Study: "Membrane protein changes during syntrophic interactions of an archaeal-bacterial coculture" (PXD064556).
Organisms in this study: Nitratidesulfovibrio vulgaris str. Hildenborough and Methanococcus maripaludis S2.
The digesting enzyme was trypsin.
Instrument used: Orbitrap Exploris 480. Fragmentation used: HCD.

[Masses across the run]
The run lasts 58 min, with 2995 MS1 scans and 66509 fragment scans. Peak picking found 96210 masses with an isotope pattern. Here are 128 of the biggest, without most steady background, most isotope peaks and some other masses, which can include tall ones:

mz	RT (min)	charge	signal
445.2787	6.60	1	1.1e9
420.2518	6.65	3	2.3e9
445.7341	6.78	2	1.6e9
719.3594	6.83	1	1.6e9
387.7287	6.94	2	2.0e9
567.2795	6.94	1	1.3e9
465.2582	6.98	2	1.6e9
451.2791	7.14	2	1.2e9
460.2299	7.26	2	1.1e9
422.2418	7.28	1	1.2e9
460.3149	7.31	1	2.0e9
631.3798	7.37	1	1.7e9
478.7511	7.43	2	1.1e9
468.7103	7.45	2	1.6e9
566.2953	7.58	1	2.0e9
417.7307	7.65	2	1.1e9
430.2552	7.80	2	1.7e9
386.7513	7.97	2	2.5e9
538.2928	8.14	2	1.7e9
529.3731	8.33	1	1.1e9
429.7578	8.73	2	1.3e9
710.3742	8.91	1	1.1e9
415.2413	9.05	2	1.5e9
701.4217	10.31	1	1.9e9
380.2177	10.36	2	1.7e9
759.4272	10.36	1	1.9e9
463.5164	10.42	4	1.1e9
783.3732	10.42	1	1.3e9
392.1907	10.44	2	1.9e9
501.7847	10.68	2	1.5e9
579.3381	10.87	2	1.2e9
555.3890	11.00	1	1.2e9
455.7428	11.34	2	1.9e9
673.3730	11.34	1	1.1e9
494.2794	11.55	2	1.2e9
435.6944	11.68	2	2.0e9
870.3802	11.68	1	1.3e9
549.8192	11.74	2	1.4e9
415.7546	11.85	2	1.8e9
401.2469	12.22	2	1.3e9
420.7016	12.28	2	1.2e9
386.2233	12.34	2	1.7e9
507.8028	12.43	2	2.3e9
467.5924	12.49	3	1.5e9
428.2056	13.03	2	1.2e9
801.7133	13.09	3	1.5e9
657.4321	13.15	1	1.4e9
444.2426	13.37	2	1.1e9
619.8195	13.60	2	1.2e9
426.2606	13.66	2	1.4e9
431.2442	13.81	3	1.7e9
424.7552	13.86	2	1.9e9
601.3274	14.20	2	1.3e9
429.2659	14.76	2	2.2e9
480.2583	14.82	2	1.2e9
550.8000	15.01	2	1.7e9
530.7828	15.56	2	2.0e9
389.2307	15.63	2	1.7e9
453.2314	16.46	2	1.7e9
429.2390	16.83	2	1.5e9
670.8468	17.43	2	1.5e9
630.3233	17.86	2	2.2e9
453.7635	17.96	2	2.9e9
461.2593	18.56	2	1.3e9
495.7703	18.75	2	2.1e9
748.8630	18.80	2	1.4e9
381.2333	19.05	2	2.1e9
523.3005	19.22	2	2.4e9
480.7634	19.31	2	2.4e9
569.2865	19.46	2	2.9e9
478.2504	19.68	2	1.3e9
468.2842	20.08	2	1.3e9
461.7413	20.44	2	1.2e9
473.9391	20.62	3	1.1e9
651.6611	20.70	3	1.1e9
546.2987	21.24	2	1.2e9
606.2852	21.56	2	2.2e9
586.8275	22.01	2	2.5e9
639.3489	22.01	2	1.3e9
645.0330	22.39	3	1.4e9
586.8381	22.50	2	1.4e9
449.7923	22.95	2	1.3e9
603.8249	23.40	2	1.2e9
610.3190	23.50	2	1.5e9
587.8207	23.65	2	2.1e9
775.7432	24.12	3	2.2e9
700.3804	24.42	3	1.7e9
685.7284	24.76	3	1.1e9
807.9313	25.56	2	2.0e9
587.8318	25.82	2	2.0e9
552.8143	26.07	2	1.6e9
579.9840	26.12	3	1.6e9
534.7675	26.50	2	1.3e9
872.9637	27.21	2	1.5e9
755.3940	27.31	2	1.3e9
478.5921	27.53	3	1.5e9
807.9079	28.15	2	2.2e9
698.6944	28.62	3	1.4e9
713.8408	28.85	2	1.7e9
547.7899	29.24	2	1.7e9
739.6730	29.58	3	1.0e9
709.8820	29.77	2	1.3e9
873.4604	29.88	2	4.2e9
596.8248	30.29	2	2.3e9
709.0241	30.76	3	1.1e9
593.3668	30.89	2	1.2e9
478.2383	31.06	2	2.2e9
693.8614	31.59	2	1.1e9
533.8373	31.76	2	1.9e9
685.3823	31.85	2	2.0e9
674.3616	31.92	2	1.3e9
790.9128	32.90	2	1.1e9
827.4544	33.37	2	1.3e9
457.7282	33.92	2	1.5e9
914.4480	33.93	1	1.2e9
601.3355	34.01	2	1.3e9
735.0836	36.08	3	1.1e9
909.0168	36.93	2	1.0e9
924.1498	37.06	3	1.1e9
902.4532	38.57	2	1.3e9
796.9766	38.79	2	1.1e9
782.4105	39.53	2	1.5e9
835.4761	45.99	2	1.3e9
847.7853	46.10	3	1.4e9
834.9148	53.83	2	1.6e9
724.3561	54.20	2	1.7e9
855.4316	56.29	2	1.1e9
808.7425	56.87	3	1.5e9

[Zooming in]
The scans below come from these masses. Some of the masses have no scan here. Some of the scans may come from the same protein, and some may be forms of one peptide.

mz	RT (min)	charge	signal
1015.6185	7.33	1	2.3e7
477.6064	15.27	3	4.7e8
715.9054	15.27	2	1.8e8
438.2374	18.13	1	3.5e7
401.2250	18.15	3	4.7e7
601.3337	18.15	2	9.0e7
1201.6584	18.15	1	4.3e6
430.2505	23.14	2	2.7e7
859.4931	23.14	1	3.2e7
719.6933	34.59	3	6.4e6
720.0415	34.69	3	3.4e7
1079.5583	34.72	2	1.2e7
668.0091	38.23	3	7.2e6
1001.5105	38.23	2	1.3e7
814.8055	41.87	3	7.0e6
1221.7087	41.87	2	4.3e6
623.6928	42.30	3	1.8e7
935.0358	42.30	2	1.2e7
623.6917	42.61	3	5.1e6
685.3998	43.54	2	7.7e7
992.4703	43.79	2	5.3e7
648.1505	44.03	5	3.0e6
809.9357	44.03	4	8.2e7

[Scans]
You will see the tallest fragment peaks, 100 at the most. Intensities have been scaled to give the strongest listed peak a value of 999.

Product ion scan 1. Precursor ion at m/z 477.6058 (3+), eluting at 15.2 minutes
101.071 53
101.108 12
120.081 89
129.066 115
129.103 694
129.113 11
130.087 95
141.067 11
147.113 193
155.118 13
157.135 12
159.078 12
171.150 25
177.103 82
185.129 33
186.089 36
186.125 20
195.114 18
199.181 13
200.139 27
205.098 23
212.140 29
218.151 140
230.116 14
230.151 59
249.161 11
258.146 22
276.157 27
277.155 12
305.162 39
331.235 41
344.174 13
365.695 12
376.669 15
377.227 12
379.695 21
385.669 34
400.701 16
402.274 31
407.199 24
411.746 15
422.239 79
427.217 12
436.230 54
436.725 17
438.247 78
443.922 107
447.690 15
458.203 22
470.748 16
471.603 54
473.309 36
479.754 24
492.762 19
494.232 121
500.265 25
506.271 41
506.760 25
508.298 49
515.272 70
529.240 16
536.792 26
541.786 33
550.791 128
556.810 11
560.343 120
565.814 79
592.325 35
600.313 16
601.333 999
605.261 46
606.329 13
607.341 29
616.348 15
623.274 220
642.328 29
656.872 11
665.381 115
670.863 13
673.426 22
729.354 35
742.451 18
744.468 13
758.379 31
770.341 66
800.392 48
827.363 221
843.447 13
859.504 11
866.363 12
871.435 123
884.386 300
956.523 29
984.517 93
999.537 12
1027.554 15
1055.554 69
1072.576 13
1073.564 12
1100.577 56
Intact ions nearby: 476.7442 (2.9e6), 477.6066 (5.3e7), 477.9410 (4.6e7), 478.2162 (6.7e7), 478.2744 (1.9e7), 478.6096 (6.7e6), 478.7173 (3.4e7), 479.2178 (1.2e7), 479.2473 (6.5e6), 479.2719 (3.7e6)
Fragment assignments:
mz,ion
601.33,y12^2
129.10,y1-18
147.11,y1
218.15,y2
550.79,b11^2
560.34,y6
665.38,y13^2
443.92,y13^3
130.09,y1-17
565.81,y11^2
515.27,b10^2
230.15,b2
1100.58,b11
471.60,precursor-18^3
508.30,y10^2
331.24,y3
506.27,b10-18^2
473.31,y5
592.33,y12-18^2
541.79,b11-18^2
185.13,internal AL
402.27,y4
758.38,b7
212.14,b2-18
607.34,b12^2
200.14,y2-18
506.76,b10-17^2
479.75,b9^2
673.43,y7
458.20,internal ADRD
379.70,b7^2
470.75,b9-18^2
230.12,internal SAA
744.47,y8
1072.58,a11
344.17,b6^2
101.11,imm. K
157.14,internal AL-28
159.08,internal SA
556.81,y11-18^2
656.87,y13-17^2
141.07,internal SA-18
129.11,imm. R
Proposed peptides:
* TKADRDALSAALAK 99%
Protein: Elongation factor G (fusA, Q72CI3, Nitratidesulfovibrio vulgaris)
Probable co-eluting peptide: AGGFESMEK, 2+, precursor 478.22. Ions: b2 129.07, b3 186.09, y2 276.16, y3 407.20, y4 494.23, y5 623.27, y6 770.34, y7 827.36, y8 884.39

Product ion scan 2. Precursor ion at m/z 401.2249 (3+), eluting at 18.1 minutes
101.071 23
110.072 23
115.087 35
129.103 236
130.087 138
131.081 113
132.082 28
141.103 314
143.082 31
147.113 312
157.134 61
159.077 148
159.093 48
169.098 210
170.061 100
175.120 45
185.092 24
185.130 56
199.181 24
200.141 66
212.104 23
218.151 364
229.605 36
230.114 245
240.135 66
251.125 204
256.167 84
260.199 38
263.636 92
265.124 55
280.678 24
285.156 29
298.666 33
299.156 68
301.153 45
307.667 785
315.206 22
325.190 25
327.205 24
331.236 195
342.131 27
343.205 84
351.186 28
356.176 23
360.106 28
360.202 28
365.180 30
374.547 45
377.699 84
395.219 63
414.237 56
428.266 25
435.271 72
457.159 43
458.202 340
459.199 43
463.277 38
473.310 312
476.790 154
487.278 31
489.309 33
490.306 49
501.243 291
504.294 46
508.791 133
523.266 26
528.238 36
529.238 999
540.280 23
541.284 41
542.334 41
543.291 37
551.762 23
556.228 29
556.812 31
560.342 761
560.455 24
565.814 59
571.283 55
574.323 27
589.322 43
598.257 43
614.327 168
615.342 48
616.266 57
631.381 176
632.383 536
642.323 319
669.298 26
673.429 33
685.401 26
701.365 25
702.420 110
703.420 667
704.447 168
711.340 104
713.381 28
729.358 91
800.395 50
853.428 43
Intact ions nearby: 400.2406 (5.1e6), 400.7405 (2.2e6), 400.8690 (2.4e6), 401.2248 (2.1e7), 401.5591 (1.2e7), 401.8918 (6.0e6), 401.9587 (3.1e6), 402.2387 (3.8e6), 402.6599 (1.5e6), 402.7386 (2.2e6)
Relative to scan 1, the neutral mass is about 229.14 Da lighter. Shared peaks include that scan's y1, y2, y3, y5, y6, y7 and y11^2. Shifted by that mass, divided by the ion's charge: that scan's b6^2 to 229.61 (b4^2 here), b7 to 529.24 (b5 here), b7^2 to 265.12 (b5^2 here), b9^2 to 365.18 (b7^2 here).
Fragment assignments:
mz,ion
529.24,b5
560.34,y6
218.15,y2
458.20,b4
642.32,b6
473.31,y5
147.11,y1
501.24,a5
230.11,internal SAA
129.10,y1-18
331.24,y3
614.33,a6
159.08,a2
130.09,y1-17
711.34,b7-18
729.36,b7
256.17,internal AAL
200.14,y2-18
395.22,precursor-18^3
565.81,y11^2
265.12,b5^2
800.40,b8
853.43,b9-18
542.33,y6-18
229.61,b4^2
673.43,y7
556.81,y11-18^2
365.18,b7^2
701.37,a7
280.68,y6^2
327.21,internal AALA
212.10,internal SAA-18
356.18,b7-18^2
Proposed peptides:
* ADRDALSAALAK 99%
Protein: Elongation factor G (fusA, Q72CI3, Nitratidesulfovibrio vulgaris)

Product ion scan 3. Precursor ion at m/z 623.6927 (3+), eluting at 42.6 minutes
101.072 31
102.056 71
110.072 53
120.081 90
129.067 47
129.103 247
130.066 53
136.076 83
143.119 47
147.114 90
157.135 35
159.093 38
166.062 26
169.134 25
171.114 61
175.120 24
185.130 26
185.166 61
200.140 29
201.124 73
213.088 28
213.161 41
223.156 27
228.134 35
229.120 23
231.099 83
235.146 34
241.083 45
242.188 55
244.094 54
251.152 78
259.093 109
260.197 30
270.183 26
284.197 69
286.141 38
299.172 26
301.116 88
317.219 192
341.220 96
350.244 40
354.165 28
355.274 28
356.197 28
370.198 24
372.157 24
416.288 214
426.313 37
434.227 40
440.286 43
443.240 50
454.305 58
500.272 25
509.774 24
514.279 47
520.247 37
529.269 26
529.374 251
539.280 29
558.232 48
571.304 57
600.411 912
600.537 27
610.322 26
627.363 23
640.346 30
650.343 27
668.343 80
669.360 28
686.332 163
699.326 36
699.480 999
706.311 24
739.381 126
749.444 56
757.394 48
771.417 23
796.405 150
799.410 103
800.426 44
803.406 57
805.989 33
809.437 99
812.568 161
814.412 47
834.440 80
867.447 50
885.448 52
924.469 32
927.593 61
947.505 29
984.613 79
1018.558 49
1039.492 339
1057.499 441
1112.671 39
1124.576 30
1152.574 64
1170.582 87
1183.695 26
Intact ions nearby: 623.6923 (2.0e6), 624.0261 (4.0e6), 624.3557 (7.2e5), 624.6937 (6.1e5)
Fragment assignments:
mz,ion
699.48,y7
600.41,y6
1057.50,b10
1039.49,b10-18
529.37,y5
129.10,y1-18
416.29,y4
317.22,y3
812.57,y8
796.41,b7-18
739.38,b6-18
259.09,b2
341.22,internal ALVG
147.11,y1
301.12,internal GAGD
1170.58,b11
231.10,a2
668.34,b5-18
984.61,y10
201.12,internal DI-28
102.06,a1
284.20,internal IVA
1152.57,b11-18
171.11,internal VA
927.59,y9
185.17,internal IV-28
749.44,y15^2
242.19,y2-18
244.09,internal AGD
885.45,b8
443.24,internal KWAG
867.45,b8-18
757.39,b6
143.12,internal VA-28
129.07,internal AG
814.41,b7
241.08,b2-18
213.16,internal IV
350.24,y7^2
434.23,b8-18^2
1112.67,y12
159.09,imm. W
286.14,internal GDI
520.25,b10-18^2
157.14,internal AL-28
805.99,y16^2
924.47,b9-18
101.07,internal AG-28
260.20,y2
354.17,b3-18
270.18,internal LVG
185.13,internal AL
500.27,b4
370.20,b6-18^2
229.12,internal DI
Proposed peptides:
* EEIKWAGAGDIVALVGLK 99%
Protein: Elongation factor G (fusA, Q72CI3, Nitratidesulfovibrio vulgaris)

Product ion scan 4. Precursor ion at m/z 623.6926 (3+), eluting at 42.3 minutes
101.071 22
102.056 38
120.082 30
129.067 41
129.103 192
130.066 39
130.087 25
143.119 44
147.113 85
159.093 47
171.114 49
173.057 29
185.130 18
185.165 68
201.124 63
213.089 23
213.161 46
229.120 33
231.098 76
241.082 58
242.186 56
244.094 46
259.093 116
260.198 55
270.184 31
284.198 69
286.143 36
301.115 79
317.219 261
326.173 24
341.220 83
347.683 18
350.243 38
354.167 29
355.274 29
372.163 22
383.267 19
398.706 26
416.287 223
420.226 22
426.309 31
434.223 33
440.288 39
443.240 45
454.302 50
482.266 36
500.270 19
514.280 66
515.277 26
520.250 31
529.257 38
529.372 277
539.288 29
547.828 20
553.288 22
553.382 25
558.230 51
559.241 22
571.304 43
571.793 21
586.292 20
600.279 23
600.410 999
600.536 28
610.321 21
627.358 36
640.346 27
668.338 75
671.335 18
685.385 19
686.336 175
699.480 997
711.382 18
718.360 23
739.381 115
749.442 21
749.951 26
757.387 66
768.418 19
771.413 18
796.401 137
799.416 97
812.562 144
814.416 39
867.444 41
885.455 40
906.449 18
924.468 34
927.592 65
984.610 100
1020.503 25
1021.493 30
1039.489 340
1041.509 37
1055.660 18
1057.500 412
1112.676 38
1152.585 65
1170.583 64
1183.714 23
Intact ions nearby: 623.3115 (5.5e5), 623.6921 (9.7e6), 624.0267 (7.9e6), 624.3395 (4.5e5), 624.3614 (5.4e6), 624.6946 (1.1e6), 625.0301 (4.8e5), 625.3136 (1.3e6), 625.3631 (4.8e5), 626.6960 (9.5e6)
The same precursor as scan 3 and at about the same time. Shared peaks include that scan's y6, y7, y7^2, y8, y9, y10, y12 and y15^2.
Fragment assignments:
mz,ion
600.41,y6
699.48,y7
1057.50,b10
1039.49,b10-18
529.37,y5
317.22,y3
416.29,y4
129.10,y1-18
812.56,y8
796.40,b7-18
259.09,b2
739.38,b6-18
984.61,y10
147.11,y1
341.22,internal ALVG
301.12,internal GAGD
231.10,a2
668.34,b5-18
284.20,internal IVA
185.17,internal IV-28
757.39,b6
927.59,y9
1152.59,b11-18
1170.58,b11
201.12,internal DI-28
241.08,b2-18
242.19,y2-18
260.20,y2
171.11,internal VA
159.09,imm. W
213.16,internal IV
244.09,internal AGD
443.24,internal KWAG
143.12,internal VA-28
867.44,b8-18
129.07,internal AG
885.46,b8
814.42,b7
350.24,y7^2
1112.68,y12
102.06,a1
529.26,b10^2
482.27,b4-18
286.14,internal GDI
924.47,b9-18
434.22,b8-18^2
229.12,internal DI
520.25,b10-18^2
270.18,internal LVG
354.17,b3-18
173.06,internal GD
398.71,b7-18^2
130.09,y1-17
1183.71,y13
101.07,internal AG-28
749.44,y15^2
547.83,y12-18^2
768.42,b15-17^2
500.27,b4
383.27,internal VALV
185.13,internal AL
1055.66,y11
Proposed peptides:
* EEIKWAGAGDIVALVGLK 99%
Protein: Elongation factor G (fusA, Q72CI3, Nitratidesulfovibrio vulgaris)

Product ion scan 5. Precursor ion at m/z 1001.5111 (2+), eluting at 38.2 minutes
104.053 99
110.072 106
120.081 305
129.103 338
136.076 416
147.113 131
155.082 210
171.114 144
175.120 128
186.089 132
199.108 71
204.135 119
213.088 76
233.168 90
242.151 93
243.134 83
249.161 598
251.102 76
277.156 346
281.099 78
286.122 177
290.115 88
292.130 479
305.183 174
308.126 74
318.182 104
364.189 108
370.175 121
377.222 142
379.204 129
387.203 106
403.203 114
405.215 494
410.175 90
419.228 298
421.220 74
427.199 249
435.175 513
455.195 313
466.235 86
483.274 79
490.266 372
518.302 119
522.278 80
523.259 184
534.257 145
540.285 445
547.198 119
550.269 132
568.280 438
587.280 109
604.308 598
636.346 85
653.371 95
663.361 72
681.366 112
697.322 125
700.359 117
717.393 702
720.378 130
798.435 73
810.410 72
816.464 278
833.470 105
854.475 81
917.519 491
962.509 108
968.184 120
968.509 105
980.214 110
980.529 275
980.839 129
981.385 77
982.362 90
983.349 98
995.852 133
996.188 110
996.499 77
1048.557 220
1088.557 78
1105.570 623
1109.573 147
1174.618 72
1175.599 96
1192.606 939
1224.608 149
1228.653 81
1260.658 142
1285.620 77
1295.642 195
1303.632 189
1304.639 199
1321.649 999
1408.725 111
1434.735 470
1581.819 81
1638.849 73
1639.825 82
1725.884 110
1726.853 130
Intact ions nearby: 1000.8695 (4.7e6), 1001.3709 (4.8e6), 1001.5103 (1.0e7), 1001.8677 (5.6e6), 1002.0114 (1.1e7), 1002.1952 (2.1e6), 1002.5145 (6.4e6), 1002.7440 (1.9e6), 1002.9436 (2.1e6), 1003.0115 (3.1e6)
Fragment assignments:
mz,ion
1321.65,y13
1192.61,y12
717.39,y7
1105.57,y11
604.31,y6
249.16,a2
405.22,internal SGFI
917.52,y9
292.13,internal SGF
1434.74,y14
540.29,a5
568.28,b5
136.08,imm. Y
490.27,y5
277.16,b2
129.10,y1-18
455.20,internal YSGF
120.08,imm. F
419.23,y4
816.46,y8
1048.56,y10
1304.64,y13-18+i
1303.63,y13-18
305.18,y3
550.27,b5-18
186.09,internal NA
147.11,y1
204.14,y2
403.20,b4-18
681.37,b6
587.28,y6-17
364.19,b3
318.18,internal GFI
104.05,imm. M
653.37,a6
290.12,internal YSG-18
243.13,internal IE
1285.62,b12
251.10,internal YS
308.13,internal YSG
810.41,b7
Proposed peptides:
* IYSGFIESGMTVLNANTGK 99%
Protein: Elongation factor G (fusA, Q72CI3, Nitratidesulfovibrio vulgaris)

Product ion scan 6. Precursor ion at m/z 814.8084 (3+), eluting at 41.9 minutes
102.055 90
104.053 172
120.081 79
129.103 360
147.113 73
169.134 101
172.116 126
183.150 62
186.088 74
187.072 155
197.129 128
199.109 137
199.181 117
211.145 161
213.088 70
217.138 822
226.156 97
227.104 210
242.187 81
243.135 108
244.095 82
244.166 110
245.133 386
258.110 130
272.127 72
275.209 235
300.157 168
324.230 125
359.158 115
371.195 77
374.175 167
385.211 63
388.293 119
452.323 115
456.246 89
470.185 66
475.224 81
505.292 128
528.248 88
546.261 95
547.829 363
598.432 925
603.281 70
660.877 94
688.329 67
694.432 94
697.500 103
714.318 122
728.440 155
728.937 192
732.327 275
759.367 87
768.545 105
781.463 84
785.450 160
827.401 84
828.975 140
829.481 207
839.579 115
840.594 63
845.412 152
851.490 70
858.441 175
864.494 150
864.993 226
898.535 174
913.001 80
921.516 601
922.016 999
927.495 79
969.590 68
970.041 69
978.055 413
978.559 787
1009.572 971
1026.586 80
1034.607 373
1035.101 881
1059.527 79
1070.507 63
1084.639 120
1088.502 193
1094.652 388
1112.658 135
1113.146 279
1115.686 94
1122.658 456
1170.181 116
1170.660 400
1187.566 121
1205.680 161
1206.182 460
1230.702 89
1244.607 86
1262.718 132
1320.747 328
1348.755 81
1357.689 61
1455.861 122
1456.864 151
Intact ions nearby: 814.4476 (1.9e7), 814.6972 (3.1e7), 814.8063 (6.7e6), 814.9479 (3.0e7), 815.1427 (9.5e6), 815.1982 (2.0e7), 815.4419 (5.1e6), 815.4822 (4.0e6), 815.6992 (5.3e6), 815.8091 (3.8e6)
Fragment assignments:
mz,ion
1009.57,b9
1122.66,b10
1094.65,y10
547.83,y10^2
129.10,y1-18
1320.75,y12
829.48,b15^2
898.54,y8
300.16,internal EVA
1205.68,y11-18
785.45,y7
505.29,b9^2
244.17,y2
226.16,y2-18
660.88,y12^2
694.43,b6
102.06,imm. E
781.46,b7
1348.76,b12
1026.59,b19-18^2
147.11,y1
Proposed peptides:
* RPVVLESLDIPEPVIEVAIEPK 90%
Protein: Elongation factor G (fusA, Q72CI3, Nitratidesulfovibrio vulgaris)
Probable co-eluting peptide: MLETAGEIADGVLINASNPKDFEAAVPLIKK, 4+, precursor 814.44. Ions: b2 245.13, y2 275.21, b3 374.18, y3 388.29, b4 475.22, b5 546.26, y5 598.43, b6 603.28, y6 697.50, b7 732.33, y8 839.58, b8 845.41, b11 1088.50, y10 1115.69, b12 1187.57, y13 1455.86

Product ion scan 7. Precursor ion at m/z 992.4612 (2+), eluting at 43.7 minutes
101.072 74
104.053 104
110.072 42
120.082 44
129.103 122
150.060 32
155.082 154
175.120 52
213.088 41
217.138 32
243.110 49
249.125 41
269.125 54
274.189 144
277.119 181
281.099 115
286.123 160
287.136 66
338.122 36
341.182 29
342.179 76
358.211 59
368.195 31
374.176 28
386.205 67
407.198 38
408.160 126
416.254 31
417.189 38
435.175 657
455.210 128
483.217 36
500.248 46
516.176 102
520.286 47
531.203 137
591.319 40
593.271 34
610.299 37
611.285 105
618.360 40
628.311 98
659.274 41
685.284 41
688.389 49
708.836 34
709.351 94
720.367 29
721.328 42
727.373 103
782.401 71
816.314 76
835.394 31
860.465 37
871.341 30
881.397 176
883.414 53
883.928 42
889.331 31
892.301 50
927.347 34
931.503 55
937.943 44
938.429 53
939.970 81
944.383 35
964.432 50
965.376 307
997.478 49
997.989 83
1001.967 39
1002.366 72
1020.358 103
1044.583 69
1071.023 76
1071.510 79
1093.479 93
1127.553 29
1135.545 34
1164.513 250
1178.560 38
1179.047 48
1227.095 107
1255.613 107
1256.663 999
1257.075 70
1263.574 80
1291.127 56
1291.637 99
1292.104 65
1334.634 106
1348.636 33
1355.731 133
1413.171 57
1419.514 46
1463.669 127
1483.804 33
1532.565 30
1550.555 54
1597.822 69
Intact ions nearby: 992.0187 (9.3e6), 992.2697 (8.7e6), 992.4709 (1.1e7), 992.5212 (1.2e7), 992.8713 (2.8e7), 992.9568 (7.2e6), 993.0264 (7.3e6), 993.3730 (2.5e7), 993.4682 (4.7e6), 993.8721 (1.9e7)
Fragment assignments:
mz,ion
1164.51,y10
277.12,b2
1463.67,y13
408.16,b3
129.10,y1-18
1334.63,y12
104.05,imm. M
1093.48,y9
1263.57,y11
964.43,y8
520.29,y4
120.08,imm. F
721.33,b6
249.13,a2
591.32,y5
407.20,y3
835.39,y7
720.37,y6
Proposed peptides:
* FEMIEAVAEEDEALMEK 99%
Protein: Elongation factor G (fusA, Q72CI3, Nitratidesulfovibrio vulgaris)
Probable co-eluting peptide: AGSAVNQVPDLATAWLDVR, 2+, precursor 992.02. Ions: y1 175.12, y2 274.19, b4 287.14, b5 386.21, b6 500.25, b7 628.31, b8 727.37, y7 860.47, y8 931.50, y9 1044.58, y11 1256.66, y12 1355.73, y13 1483.80

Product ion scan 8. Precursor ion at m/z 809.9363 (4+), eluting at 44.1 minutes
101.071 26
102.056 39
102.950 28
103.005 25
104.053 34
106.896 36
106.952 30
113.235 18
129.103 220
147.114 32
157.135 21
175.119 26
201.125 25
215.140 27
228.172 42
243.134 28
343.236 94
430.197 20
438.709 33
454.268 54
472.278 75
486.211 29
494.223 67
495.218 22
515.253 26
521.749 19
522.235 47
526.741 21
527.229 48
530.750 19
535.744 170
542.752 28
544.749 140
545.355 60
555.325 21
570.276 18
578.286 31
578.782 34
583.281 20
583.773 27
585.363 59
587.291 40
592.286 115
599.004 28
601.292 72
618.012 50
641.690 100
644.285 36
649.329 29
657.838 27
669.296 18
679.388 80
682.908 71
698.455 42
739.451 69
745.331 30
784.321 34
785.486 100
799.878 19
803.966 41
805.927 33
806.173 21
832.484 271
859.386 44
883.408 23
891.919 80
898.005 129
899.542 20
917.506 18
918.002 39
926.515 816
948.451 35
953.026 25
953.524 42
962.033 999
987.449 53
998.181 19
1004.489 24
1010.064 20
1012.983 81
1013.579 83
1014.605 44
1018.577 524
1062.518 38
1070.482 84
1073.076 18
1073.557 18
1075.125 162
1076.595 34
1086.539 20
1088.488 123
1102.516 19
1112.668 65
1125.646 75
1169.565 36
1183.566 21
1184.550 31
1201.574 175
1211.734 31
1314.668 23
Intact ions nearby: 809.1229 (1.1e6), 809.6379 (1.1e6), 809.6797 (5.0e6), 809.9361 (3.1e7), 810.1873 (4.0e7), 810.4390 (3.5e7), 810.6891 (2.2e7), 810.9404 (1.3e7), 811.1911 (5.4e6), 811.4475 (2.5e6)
Fragment assignments:
mz,ion
962.03,y17^2
926.52,y16^2
1018.58,y18^2
832.48,y14^2
1201.57,b11
535.74,b10-18^2
1075.13,y19^2
544.75,b10^2
898.01,y15^2
1088.49,b10
592.29,b11-18^2
641.69,y17^3
1070.48,b10-18
679.39,y18^3
1125.65,y20^2
601.29,b11^2
682.91,y11^2
739.45,y12^2
494.22,b9^2
545.36,y4
987.45,b9
618.01,y16^3
859.39,b8
953.52,y17-17^2
228.17,b2
803.97,y13^2
918.00,y16-17^2
102.06,imm. E
644.29,b6
104.05,imm. M
1184.55,b11-17
745.33,b7
649.33,b12-17^2
599.00,y15^3
243.13,internal EL
215.14,internal TL
657.84,b12^2
175.12,y1
101.07,imm. Q
515.25,b5
953.03,y17-18^2
1314.67,b12
1183.57,b11-18
555.33,y14^3
1010.06,y18-17^2
430.20,b8^2
917.51,y16-18^2
Proposed peptides:
* VKGDDETNQTLIAGMGELHLEIIVDRLTR 98%
Protein: Elongation factor G (fusA, Q72CI3, Nitratidesulfovibrio vulgaris)
Probable co-eluting peptide: DYKDFDMNGNKVGIGQLEVVDLSILEPVK, 4+, precursor 809.68. Ions: y1 147.11, y3 343.24, y4 472.28, y5 585.36, b5 669.30, b6 784.32, y7 785.49, y10 1112.67, y11 1211.73

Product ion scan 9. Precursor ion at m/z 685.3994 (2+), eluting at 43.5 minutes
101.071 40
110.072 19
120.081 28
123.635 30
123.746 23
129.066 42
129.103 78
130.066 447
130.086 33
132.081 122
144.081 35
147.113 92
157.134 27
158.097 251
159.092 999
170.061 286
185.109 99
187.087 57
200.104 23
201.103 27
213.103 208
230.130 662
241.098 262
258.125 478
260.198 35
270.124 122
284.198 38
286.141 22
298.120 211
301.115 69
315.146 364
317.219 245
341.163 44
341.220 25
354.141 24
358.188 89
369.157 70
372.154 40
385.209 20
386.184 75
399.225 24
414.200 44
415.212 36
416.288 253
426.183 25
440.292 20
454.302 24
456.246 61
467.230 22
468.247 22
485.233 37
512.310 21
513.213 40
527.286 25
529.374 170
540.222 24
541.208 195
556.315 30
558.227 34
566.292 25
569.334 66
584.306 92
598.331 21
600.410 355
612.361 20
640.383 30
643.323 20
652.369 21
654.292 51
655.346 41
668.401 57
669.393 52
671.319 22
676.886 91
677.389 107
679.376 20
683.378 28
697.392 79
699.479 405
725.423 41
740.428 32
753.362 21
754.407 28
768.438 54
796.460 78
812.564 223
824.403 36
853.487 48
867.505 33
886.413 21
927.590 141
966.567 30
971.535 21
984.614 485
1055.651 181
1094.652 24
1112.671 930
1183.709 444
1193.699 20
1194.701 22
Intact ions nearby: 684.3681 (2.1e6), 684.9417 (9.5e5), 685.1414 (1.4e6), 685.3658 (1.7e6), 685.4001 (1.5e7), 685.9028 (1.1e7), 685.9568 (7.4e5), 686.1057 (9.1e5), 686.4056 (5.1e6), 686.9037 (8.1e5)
Compared with scan 4, this peptide measures about 499.27 Da lighter. Shared peaks include scan 4's y6, y7, y8, y9, y10, y11, y12 and y13. Shifted by that mass: that scan's b7 to 315.15 (b3 here), b8 to 386.18 (b4 here), b10 to 558.23 (b6 here), b11 to 671.32 (b7 here).
Fragment assignments:
mz,ion
159.09,imm. W
1112.67,y12
230.13,a2
984.61,y10
258.13,b2
1183.71,y13
699.48,y7
315.15,b3
600.41,y6
416.29,y4
317.22,y3
812.56,y8
1055.65,y11
529.37,y5
927.59,y9
677.39,precursor-17^2+i
147.11,y1
676.89,precursor-17^2
358.19,a4
129.10,y1-18
386.18,b4
301.12,internal GAGD
129.07,internal AG
101.07,internal AG-28
284.20,internal IVA
260.20,y2
558.23,b6
130.09,y1-17
341.22,internal ALVG
399.23,internal DIVA
540.22,b6-18
1094.65,y12-18
200.10,internal AGA
671.32,b7
286.14,internal GDI
385.21,internal GDIV
643.32,a7
Proposed peptides:
* WAGAGDIVALVGLK 99%
Protein: Elongation factor G (fusA, Q72CI3, Nitratidesulfovibrio vulgaris)

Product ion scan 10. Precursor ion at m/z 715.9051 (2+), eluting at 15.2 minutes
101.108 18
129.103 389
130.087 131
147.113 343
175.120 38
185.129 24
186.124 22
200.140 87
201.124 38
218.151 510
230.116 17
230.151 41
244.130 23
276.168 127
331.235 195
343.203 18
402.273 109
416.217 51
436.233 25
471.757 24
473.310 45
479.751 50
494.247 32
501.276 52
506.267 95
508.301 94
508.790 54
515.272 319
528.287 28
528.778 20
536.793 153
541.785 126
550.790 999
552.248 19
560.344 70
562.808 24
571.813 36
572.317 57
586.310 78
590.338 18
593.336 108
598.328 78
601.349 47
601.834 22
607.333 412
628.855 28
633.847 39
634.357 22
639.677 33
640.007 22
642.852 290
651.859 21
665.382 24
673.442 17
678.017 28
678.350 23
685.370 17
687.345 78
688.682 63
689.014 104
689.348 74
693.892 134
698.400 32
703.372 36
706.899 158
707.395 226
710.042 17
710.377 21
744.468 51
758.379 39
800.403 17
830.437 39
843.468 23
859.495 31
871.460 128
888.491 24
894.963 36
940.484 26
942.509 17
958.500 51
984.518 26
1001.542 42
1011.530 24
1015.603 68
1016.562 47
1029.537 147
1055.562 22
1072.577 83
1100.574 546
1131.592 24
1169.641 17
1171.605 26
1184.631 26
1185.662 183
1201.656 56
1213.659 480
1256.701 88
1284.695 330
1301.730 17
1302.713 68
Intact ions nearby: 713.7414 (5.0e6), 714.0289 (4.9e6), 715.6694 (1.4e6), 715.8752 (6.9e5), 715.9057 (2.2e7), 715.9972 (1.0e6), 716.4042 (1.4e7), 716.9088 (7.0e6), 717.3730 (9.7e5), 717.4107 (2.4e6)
The same neutral mass as scan 1, at another charge and at about the same time. The peaks in common include scan 1's y2, y3, y4, y5, y6, y8, y10^2 and y13^2.
Fragment assignments:
mz,ion
550.79,b11^2
1100.57,b11
218.15,y2
1213.66,b12
607.33,b12^2
129.10,y1-18
147.11,y1
1284.70,b13
515.27,b10^2
642.85,b13^2
707.40,precursor-17^2
331.24,y3
1185.66,a12
706.90,precursor-18^2
1029.54,b10
130.09,y1-17
871.46,b8
541.79,b11-18^2
402.27,y4
506.27,b10-18^2
508.30,y10^2
1256.70,a13
200.14,y2-18
1072.58,a11
687.35,b6
598.33,b12-18^2
560.34,y6
1015.60,y10
572.32,b5
1201.66,y12
958.50,b9
416.22,b4
744.47,y8
479.75,b9^2
473.31,y5
1001.54,a10
230.15,b2
633.85,b13-18^2
758.38,b7
201.12,y2-17
859.50,y9
940.48,b9-18
1184.63,y12-17
436.23,b8^2
665.38,y13^2
1011.53,b10-18
185.13,internal AL
843.47,a8
101.11,imm. K
230.12,internal SAA
Proposed peptides:
* TKADRDALSAALAK 99%
Protein: Elongation factor G (fusA, Q72CI3, Nitratidesulfovibrio vulgaris)

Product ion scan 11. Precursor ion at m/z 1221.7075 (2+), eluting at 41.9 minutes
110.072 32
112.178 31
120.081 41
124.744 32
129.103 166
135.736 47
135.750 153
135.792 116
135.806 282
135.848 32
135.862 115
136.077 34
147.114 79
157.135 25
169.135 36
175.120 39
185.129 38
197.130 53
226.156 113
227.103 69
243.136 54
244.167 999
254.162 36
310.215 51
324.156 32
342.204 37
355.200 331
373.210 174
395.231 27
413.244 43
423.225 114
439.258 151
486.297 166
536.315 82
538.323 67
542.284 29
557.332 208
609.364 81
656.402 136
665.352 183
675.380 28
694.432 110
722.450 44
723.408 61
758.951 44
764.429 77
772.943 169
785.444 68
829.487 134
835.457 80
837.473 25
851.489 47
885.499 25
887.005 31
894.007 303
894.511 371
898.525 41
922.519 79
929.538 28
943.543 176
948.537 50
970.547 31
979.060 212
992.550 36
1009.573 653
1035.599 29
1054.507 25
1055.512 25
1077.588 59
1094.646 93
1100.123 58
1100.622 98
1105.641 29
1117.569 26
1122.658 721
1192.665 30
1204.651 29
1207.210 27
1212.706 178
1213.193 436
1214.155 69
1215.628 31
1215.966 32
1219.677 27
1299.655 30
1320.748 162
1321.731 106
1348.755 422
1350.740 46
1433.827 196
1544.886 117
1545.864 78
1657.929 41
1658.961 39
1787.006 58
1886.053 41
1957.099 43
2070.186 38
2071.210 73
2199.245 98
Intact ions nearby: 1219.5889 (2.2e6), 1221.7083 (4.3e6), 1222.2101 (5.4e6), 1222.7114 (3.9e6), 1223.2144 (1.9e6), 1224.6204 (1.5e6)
Same neutral mass as scan 6, at another charge and at about the same time. The peaks in common include that scan's b12, b15^2, y1, y2, y7, y8, y10 and y12.
Fragment assignments:
mz,ion
244.17,y2
1122.66,b10
1009.57,b9
1213.19,precursor-17^2
1348.76,b12
894.51,b16^2+i
355.20,y3-18
894.01,b16^2
979.06,b18^2
557.33,y5
1433.83,y13
665.35,internal PEPVIE
1212.71,precursor-18^2
943.54,b17^2
373.21,y3
772.94,b14^2
486.30,y4
129.10,y1-18
1320.75,y12
439.26,internal LDIP
656.40,y6
829.49,b15^2
1544.89,b14
423.23,internal PEPV
226.16,y2-18
694.43,b6
2199.25,b20
1100.62,b20^2+i
1094.65,y10
536.32,internal PEPVI
609.36,internal PVIEVA
147.11,y1
764.43,b7-17
227.10,internal PE
785.44,y7
538.32,internal PVVLE
723.41,b13^2
1100.12,b20^2
1787.01,b16
243.14,internal LE
197.13,internal PV
310.22,internal PVI
1957.10,b18
413.24,internal IEVA
898.53,y8
185.13,internal AI
2070.19,b19
342.20,internal VLE
169.14,internal PV-28
992.55,b9-17
254.16,b2
324.16,internal PEP
970.55,b18-17^2
1035.60,b19^2
885.50,b16-17^2
157.14,internal AI-28
Proposed peptides:
* RPVVLESLDIPEPVIEVAIEPK 99%
Protein: Elongation factor G (fusA, Q72CI3, Nitratidesulfovibrio vulgaris)

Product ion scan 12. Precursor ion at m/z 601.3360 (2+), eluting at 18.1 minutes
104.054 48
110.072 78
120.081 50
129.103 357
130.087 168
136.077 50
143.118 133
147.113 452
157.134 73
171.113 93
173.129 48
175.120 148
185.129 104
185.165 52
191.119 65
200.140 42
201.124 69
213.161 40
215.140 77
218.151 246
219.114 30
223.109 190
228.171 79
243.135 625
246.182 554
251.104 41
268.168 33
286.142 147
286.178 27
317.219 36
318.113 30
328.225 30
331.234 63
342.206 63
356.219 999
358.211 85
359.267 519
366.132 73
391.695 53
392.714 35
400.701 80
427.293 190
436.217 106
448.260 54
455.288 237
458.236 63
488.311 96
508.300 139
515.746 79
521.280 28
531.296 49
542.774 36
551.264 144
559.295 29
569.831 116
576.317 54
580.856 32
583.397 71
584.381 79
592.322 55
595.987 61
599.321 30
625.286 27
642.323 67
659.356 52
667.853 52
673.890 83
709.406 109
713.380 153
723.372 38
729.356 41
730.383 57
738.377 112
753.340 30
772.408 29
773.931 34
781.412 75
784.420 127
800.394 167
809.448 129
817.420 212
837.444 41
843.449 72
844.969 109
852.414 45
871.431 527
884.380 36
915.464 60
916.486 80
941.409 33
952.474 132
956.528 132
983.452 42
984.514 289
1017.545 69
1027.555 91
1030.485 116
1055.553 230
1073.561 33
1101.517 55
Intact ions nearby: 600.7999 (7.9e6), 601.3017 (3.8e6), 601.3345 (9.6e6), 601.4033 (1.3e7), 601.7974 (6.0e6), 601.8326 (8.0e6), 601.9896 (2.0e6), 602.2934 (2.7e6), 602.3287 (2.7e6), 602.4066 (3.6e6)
The same neutral mass as scan 2, in a different charge state and at about the same time. Shared peaks include that scan's b6, b7, b8, y1, y2 and y3.
Fragment assignments:
mz,ion
871.43,b9
147.11,y1
129.10,y1-18
984.51,b10
218.15,y2
1055.55,b11
130.09,y1-17
800.39,b8
508.30,y10^2
436.22,b9^2
1027.56,a11
400.70,b8^2
201.12,y2-17
642.32,b6
331.23,y3
592.32,precursor-18^2
391.70,b8-18^2
200.14,y2-18
729.36,b7
Proposed peptides:
* ADRDALSAALAK 99%
Protein: Elongation factor G (fusA, Q72CI3, Nitratidesulfovibrio vulgaris)
Probable co-eluting peptide: VADMAHQMGLK, 2+, precursor 600.80. Ions: b2 171.11, b3 286.14, y3 317.22, y4 448.26, y5 576.32, y6 713.38, b7 753.34, y7 784.42, b8 884.38, y8 915.46, y9 1030.49, y10 1101.52

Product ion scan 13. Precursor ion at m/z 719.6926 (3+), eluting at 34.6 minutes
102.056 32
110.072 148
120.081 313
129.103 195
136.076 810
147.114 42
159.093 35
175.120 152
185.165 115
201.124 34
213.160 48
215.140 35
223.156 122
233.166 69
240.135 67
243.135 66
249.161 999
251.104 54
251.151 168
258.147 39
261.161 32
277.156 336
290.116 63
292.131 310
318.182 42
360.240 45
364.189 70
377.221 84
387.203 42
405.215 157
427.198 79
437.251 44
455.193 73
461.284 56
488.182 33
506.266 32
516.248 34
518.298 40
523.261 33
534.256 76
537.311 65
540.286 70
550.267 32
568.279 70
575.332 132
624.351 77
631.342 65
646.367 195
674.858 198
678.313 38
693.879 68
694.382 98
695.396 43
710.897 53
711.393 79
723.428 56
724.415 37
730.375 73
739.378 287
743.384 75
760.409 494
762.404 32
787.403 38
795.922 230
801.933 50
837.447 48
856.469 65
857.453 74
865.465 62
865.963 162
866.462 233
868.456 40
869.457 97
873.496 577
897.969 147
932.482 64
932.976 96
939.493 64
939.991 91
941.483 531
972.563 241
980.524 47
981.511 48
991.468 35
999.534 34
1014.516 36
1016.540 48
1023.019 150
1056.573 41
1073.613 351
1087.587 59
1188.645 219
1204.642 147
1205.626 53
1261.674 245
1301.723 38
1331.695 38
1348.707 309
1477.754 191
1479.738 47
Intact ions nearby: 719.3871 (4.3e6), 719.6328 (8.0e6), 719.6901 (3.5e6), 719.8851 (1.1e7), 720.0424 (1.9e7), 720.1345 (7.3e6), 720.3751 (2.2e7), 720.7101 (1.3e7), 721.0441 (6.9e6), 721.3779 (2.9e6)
Fragment assignments: no ion series assigned
Proposed peptides: unassigned

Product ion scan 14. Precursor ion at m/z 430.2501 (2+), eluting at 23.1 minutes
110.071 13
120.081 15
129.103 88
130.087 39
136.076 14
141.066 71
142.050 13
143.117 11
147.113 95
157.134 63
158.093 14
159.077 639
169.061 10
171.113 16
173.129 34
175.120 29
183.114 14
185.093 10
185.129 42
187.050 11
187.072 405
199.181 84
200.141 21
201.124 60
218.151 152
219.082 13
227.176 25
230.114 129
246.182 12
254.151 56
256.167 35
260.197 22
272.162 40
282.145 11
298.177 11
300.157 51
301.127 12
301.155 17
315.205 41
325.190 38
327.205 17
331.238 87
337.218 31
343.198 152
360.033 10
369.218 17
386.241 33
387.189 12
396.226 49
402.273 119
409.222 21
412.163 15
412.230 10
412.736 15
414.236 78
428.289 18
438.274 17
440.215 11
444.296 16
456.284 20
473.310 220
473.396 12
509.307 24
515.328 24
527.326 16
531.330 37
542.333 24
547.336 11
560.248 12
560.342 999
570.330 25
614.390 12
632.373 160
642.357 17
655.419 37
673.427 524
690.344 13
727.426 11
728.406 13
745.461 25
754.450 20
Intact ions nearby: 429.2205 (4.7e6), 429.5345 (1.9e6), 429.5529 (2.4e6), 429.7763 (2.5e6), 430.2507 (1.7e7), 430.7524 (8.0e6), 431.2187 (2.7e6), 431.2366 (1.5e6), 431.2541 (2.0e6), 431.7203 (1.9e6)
Compared with scan 2, this peptide measures about 342.17 Da lighter. Shared peaks include that scan's y1, y2, y3, y5, y6 and y7. Moved by the same mass: that scan's b5 to 187.07 (b2 here), b6 to 300.16 (b3 here), b7 to 387.19 (b4 here).
Fragment assignments:
mz,ion
560.34,y6
159.08,a2
673.43,y7
187.07,b2
473.31,y5
218.15,y2
343.20,internal ALSA
230.11,internal SAA
402.27,y4
147.11,y1
129.10,y1-18
331.24,y3
157.13,internal AL-28
201.12,y2-17
300.16,b3
185.13,internal AL
272.16,a3
130.09,y1-17
655.42,y7-18
256.17,internal AAL
337.22,y7^2
542.33,y6-18
200.14,y2-18
456.28,y5-17
327.21,internal AALA
387.19,b4
282.15,b3-18
440.22,b5-18
169.06,b2-18
Proposed peptides:
* DALSAALAK 99%
Protein: Elongation factor G (fusA, Q72CI3, Nitratidesulfovibrio vulgaris)

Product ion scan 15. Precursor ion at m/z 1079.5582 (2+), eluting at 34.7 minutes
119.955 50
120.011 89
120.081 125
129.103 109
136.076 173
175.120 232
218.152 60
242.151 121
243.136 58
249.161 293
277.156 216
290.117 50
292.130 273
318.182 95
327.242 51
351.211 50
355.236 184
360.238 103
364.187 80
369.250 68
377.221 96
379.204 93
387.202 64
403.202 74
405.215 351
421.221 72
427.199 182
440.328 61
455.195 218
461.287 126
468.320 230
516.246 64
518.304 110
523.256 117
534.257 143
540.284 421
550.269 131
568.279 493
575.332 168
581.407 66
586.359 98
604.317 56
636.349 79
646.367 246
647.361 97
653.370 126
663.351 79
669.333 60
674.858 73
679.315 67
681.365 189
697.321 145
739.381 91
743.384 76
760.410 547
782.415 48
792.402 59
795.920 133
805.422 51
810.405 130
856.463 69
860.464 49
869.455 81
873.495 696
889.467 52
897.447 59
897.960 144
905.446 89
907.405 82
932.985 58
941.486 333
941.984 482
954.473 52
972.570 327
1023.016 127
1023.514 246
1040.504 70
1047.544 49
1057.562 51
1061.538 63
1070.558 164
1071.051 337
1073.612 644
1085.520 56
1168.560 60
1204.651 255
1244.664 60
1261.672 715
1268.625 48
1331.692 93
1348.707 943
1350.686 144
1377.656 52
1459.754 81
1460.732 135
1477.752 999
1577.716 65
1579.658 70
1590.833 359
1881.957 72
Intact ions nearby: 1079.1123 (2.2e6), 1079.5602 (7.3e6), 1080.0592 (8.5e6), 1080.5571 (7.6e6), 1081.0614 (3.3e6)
Relative to scan 5, this peptide measures about 156.09 Da heavier. Recurring here: scan 5's b2, b3, b5, b6 and b7. Moved by the same mass: that scan's y2 to 360.24 (y3 here), y3 to 461.29 (y4 here), y4 to 575.33 (y5 here), y5 to 646.37 (y6 here), y6 to 760.41 (y7 here).
Fragment assignments:
mz,ion
1477.75,y14
1348.71,y13
1261.67,y12
873.50,y8
1073.61,y10
760.41,y7
568.28,b5
941.98,y18^2+i
540.28,a5
1590.83,y15
405.22,internal SGFI
1071.05,precursor-17^2
941.49,y18^2
972.57,y9
249.16,a2
292.13,internal SGF
1204.65,y11
1023.51,y19^2+i
646.37,y6
175.12,y1
455.20,internal YSGF
277.16,b2
681.37,b6
136.08,imm. Y
575.33,y5
1070.56,precursor-18^2
897.96,y17^2
1460.73,y14-17
795.92,y15^2
550.27,b5-18
810.41,b7
1023.02,y19^2
653.37,a6
461.29,y4
120.08,imm. F
360.24,y3
318.18,internal GFI
1331.69,y13-17
739.38,y14^2
869.46,y16^2
1459.75,y14-18
364.19,b3
663.35,b6-18
743.38,y7-17
403.20,b4-18
674.86,y13^2
1881.96,y18
856.46,y8-17
792.40,b7-18
897.45,b8
243.14,internal IE
290.12,internal GMT
782.42,a7
Proposed peptides:
* IYSGFIESGMTVLNANTGKR 99%
Protein: Elongation factor G (fusA, Q72CI3, Nitratidesulfovibrio vulgaris)

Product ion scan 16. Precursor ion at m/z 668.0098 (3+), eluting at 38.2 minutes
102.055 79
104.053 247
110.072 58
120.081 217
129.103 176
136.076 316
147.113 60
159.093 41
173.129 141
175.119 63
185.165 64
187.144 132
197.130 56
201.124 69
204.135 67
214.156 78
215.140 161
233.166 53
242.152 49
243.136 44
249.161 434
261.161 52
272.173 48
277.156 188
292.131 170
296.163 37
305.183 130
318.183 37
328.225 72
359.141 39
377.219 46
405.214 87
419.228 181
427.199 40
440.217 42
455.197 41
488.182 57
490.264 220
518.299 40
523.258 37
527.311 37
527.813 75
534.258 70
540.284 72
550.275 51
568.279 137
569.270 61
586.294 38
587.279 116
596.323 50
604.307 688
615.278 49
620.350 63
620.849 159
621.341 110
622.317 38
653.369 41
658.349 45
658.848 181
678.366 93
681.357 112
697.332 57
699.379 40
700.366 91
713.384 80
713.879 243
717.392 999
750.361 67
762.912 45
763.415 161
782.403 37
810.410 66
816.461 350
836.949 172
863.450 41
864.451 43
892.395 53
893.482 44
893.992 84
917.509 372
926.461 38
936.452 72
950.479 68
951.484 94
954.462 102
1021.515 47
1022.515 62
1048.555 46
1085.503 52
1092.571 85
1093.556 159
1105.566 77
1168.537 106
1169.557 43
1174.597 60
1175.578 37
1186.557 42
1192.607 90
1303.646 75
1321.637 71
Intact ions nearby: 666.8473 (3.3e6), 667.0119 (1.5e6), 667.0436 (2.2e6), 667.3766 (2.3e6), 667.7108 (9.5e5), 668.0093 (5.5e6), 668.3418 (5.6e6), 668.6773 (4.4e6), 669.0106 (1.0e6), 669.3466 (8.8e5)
Same neutral mass as scan 5, at another charge and at about the same time. Recurring here: scan 5's y6, y7, y8, y9, y10, y11, y12 and y13.
Fragment assignments:
mz,ion
717.39,y7
604.31,y6
249.16,a2
917.51,y9
816.46,y8
136.08,imm. Y
104.05,imm. M
490.26,y5
120.08,imm. F
277.16,b2
419.23,y4
129.10,y1-18
292.13,internal SGF
215.14,internal IE-28
173.13,internal TV-28
568.28,b5
305.18,y3
587.28,y6-17
681.36,b6
1168.54,b11-18
954.46,b9
700.37,y7-17
1192.61,y12
405.21,internal SGFI
102.06,imm. E
1105.57,y11
1303.65,y13-18
540.28,a5
936.45,b9-18
1321.64,y13
201.12,internal TV
204.14,y2
810.41,b7
1174.60,y12-18
147.11,y1
233.17,internal FI-28
1085.50,b10
261.16,internal FI
1048.56,y10
243.14,internal IE
1186.56,b11
653.37,a6
455.20,internal YSGF
699.38,y7-18
926.46,a9
586.29,y6-18
1175.58,y12-17
782.40,y15-18^2
318.18,internal GFI
Proposed peptides:
* IYSGFIESGMTVLNANTGK 99%
Protein: Elongation factor G (fusA, Q72CI3, Nitratidesulfovibrio vulgaris)

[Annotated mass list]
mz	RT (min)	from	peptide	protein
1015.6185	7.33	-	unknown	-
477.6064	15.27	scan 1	TKADRDALSAALAK	fusA
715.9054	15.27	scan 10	TKADRDALSAALAK	fusA
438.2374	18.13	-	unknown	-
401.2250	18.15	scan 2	ADRDALSAALAK	fusA
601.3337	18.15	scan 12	ADRDALSAALAK	fusA
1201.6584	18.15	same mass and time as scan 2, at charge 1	ADRDALSAALAK	fusA
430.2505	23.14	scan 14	DALSAALAK	fusA
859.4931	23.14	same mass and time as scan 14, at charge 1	DALSAALAK	fusA
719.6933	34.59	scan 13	unknown	-
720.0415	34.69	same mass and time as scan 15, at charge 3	IYSGFIESGMTVLNANTGKR	fusA
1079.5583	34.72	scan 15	IYSGFIESGMTVLNANTGKR	fusA
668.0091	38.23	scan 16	IYSGFIESGMTVLNANTGK	fusA
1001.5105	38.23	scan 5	IYSGFIESGMTVLNANTGK	fusA
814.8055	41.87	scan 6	RPVVLESLDIPEPVIEVAIEPK	fusA
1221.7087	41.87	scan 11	RPVVLESLDIPEPVIEVAIEPK	fusA
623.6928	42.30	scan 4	EEIKWAGAGDIVALVGLK	fusA
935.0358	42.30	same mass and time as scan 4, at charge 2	EEIKWAGAGDIVALVGLK	fusA
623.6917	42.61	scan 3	EEIKWAGAGDIVALVGLK	fusA
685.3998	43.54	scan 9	WAGAGDIVALVGLK	fusA
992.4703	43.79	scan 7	FEMIEAVAEEDEALMEK	fusA
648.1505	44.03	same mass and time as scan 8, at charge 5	VKGDDETNQTLIAGMGELHLEIIVDRLTR	fusA
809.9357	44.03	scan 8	VKGDDETNQTLIAGMGELHLEIIVDRLTR	fusA

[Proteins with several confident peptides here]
- Scans 1, 2, 3, 4, 5, 6, 7, 8, 9, 10, 11, 12, 14, 15 and 16: 10 peptides of Elongation factor G (fusA, Q72CI3, Nitratidesulfovibrio vulgaris). These scans cover residues 213-229, 331-350, 365-382, 395-430 and 440-468 of its 691 residues.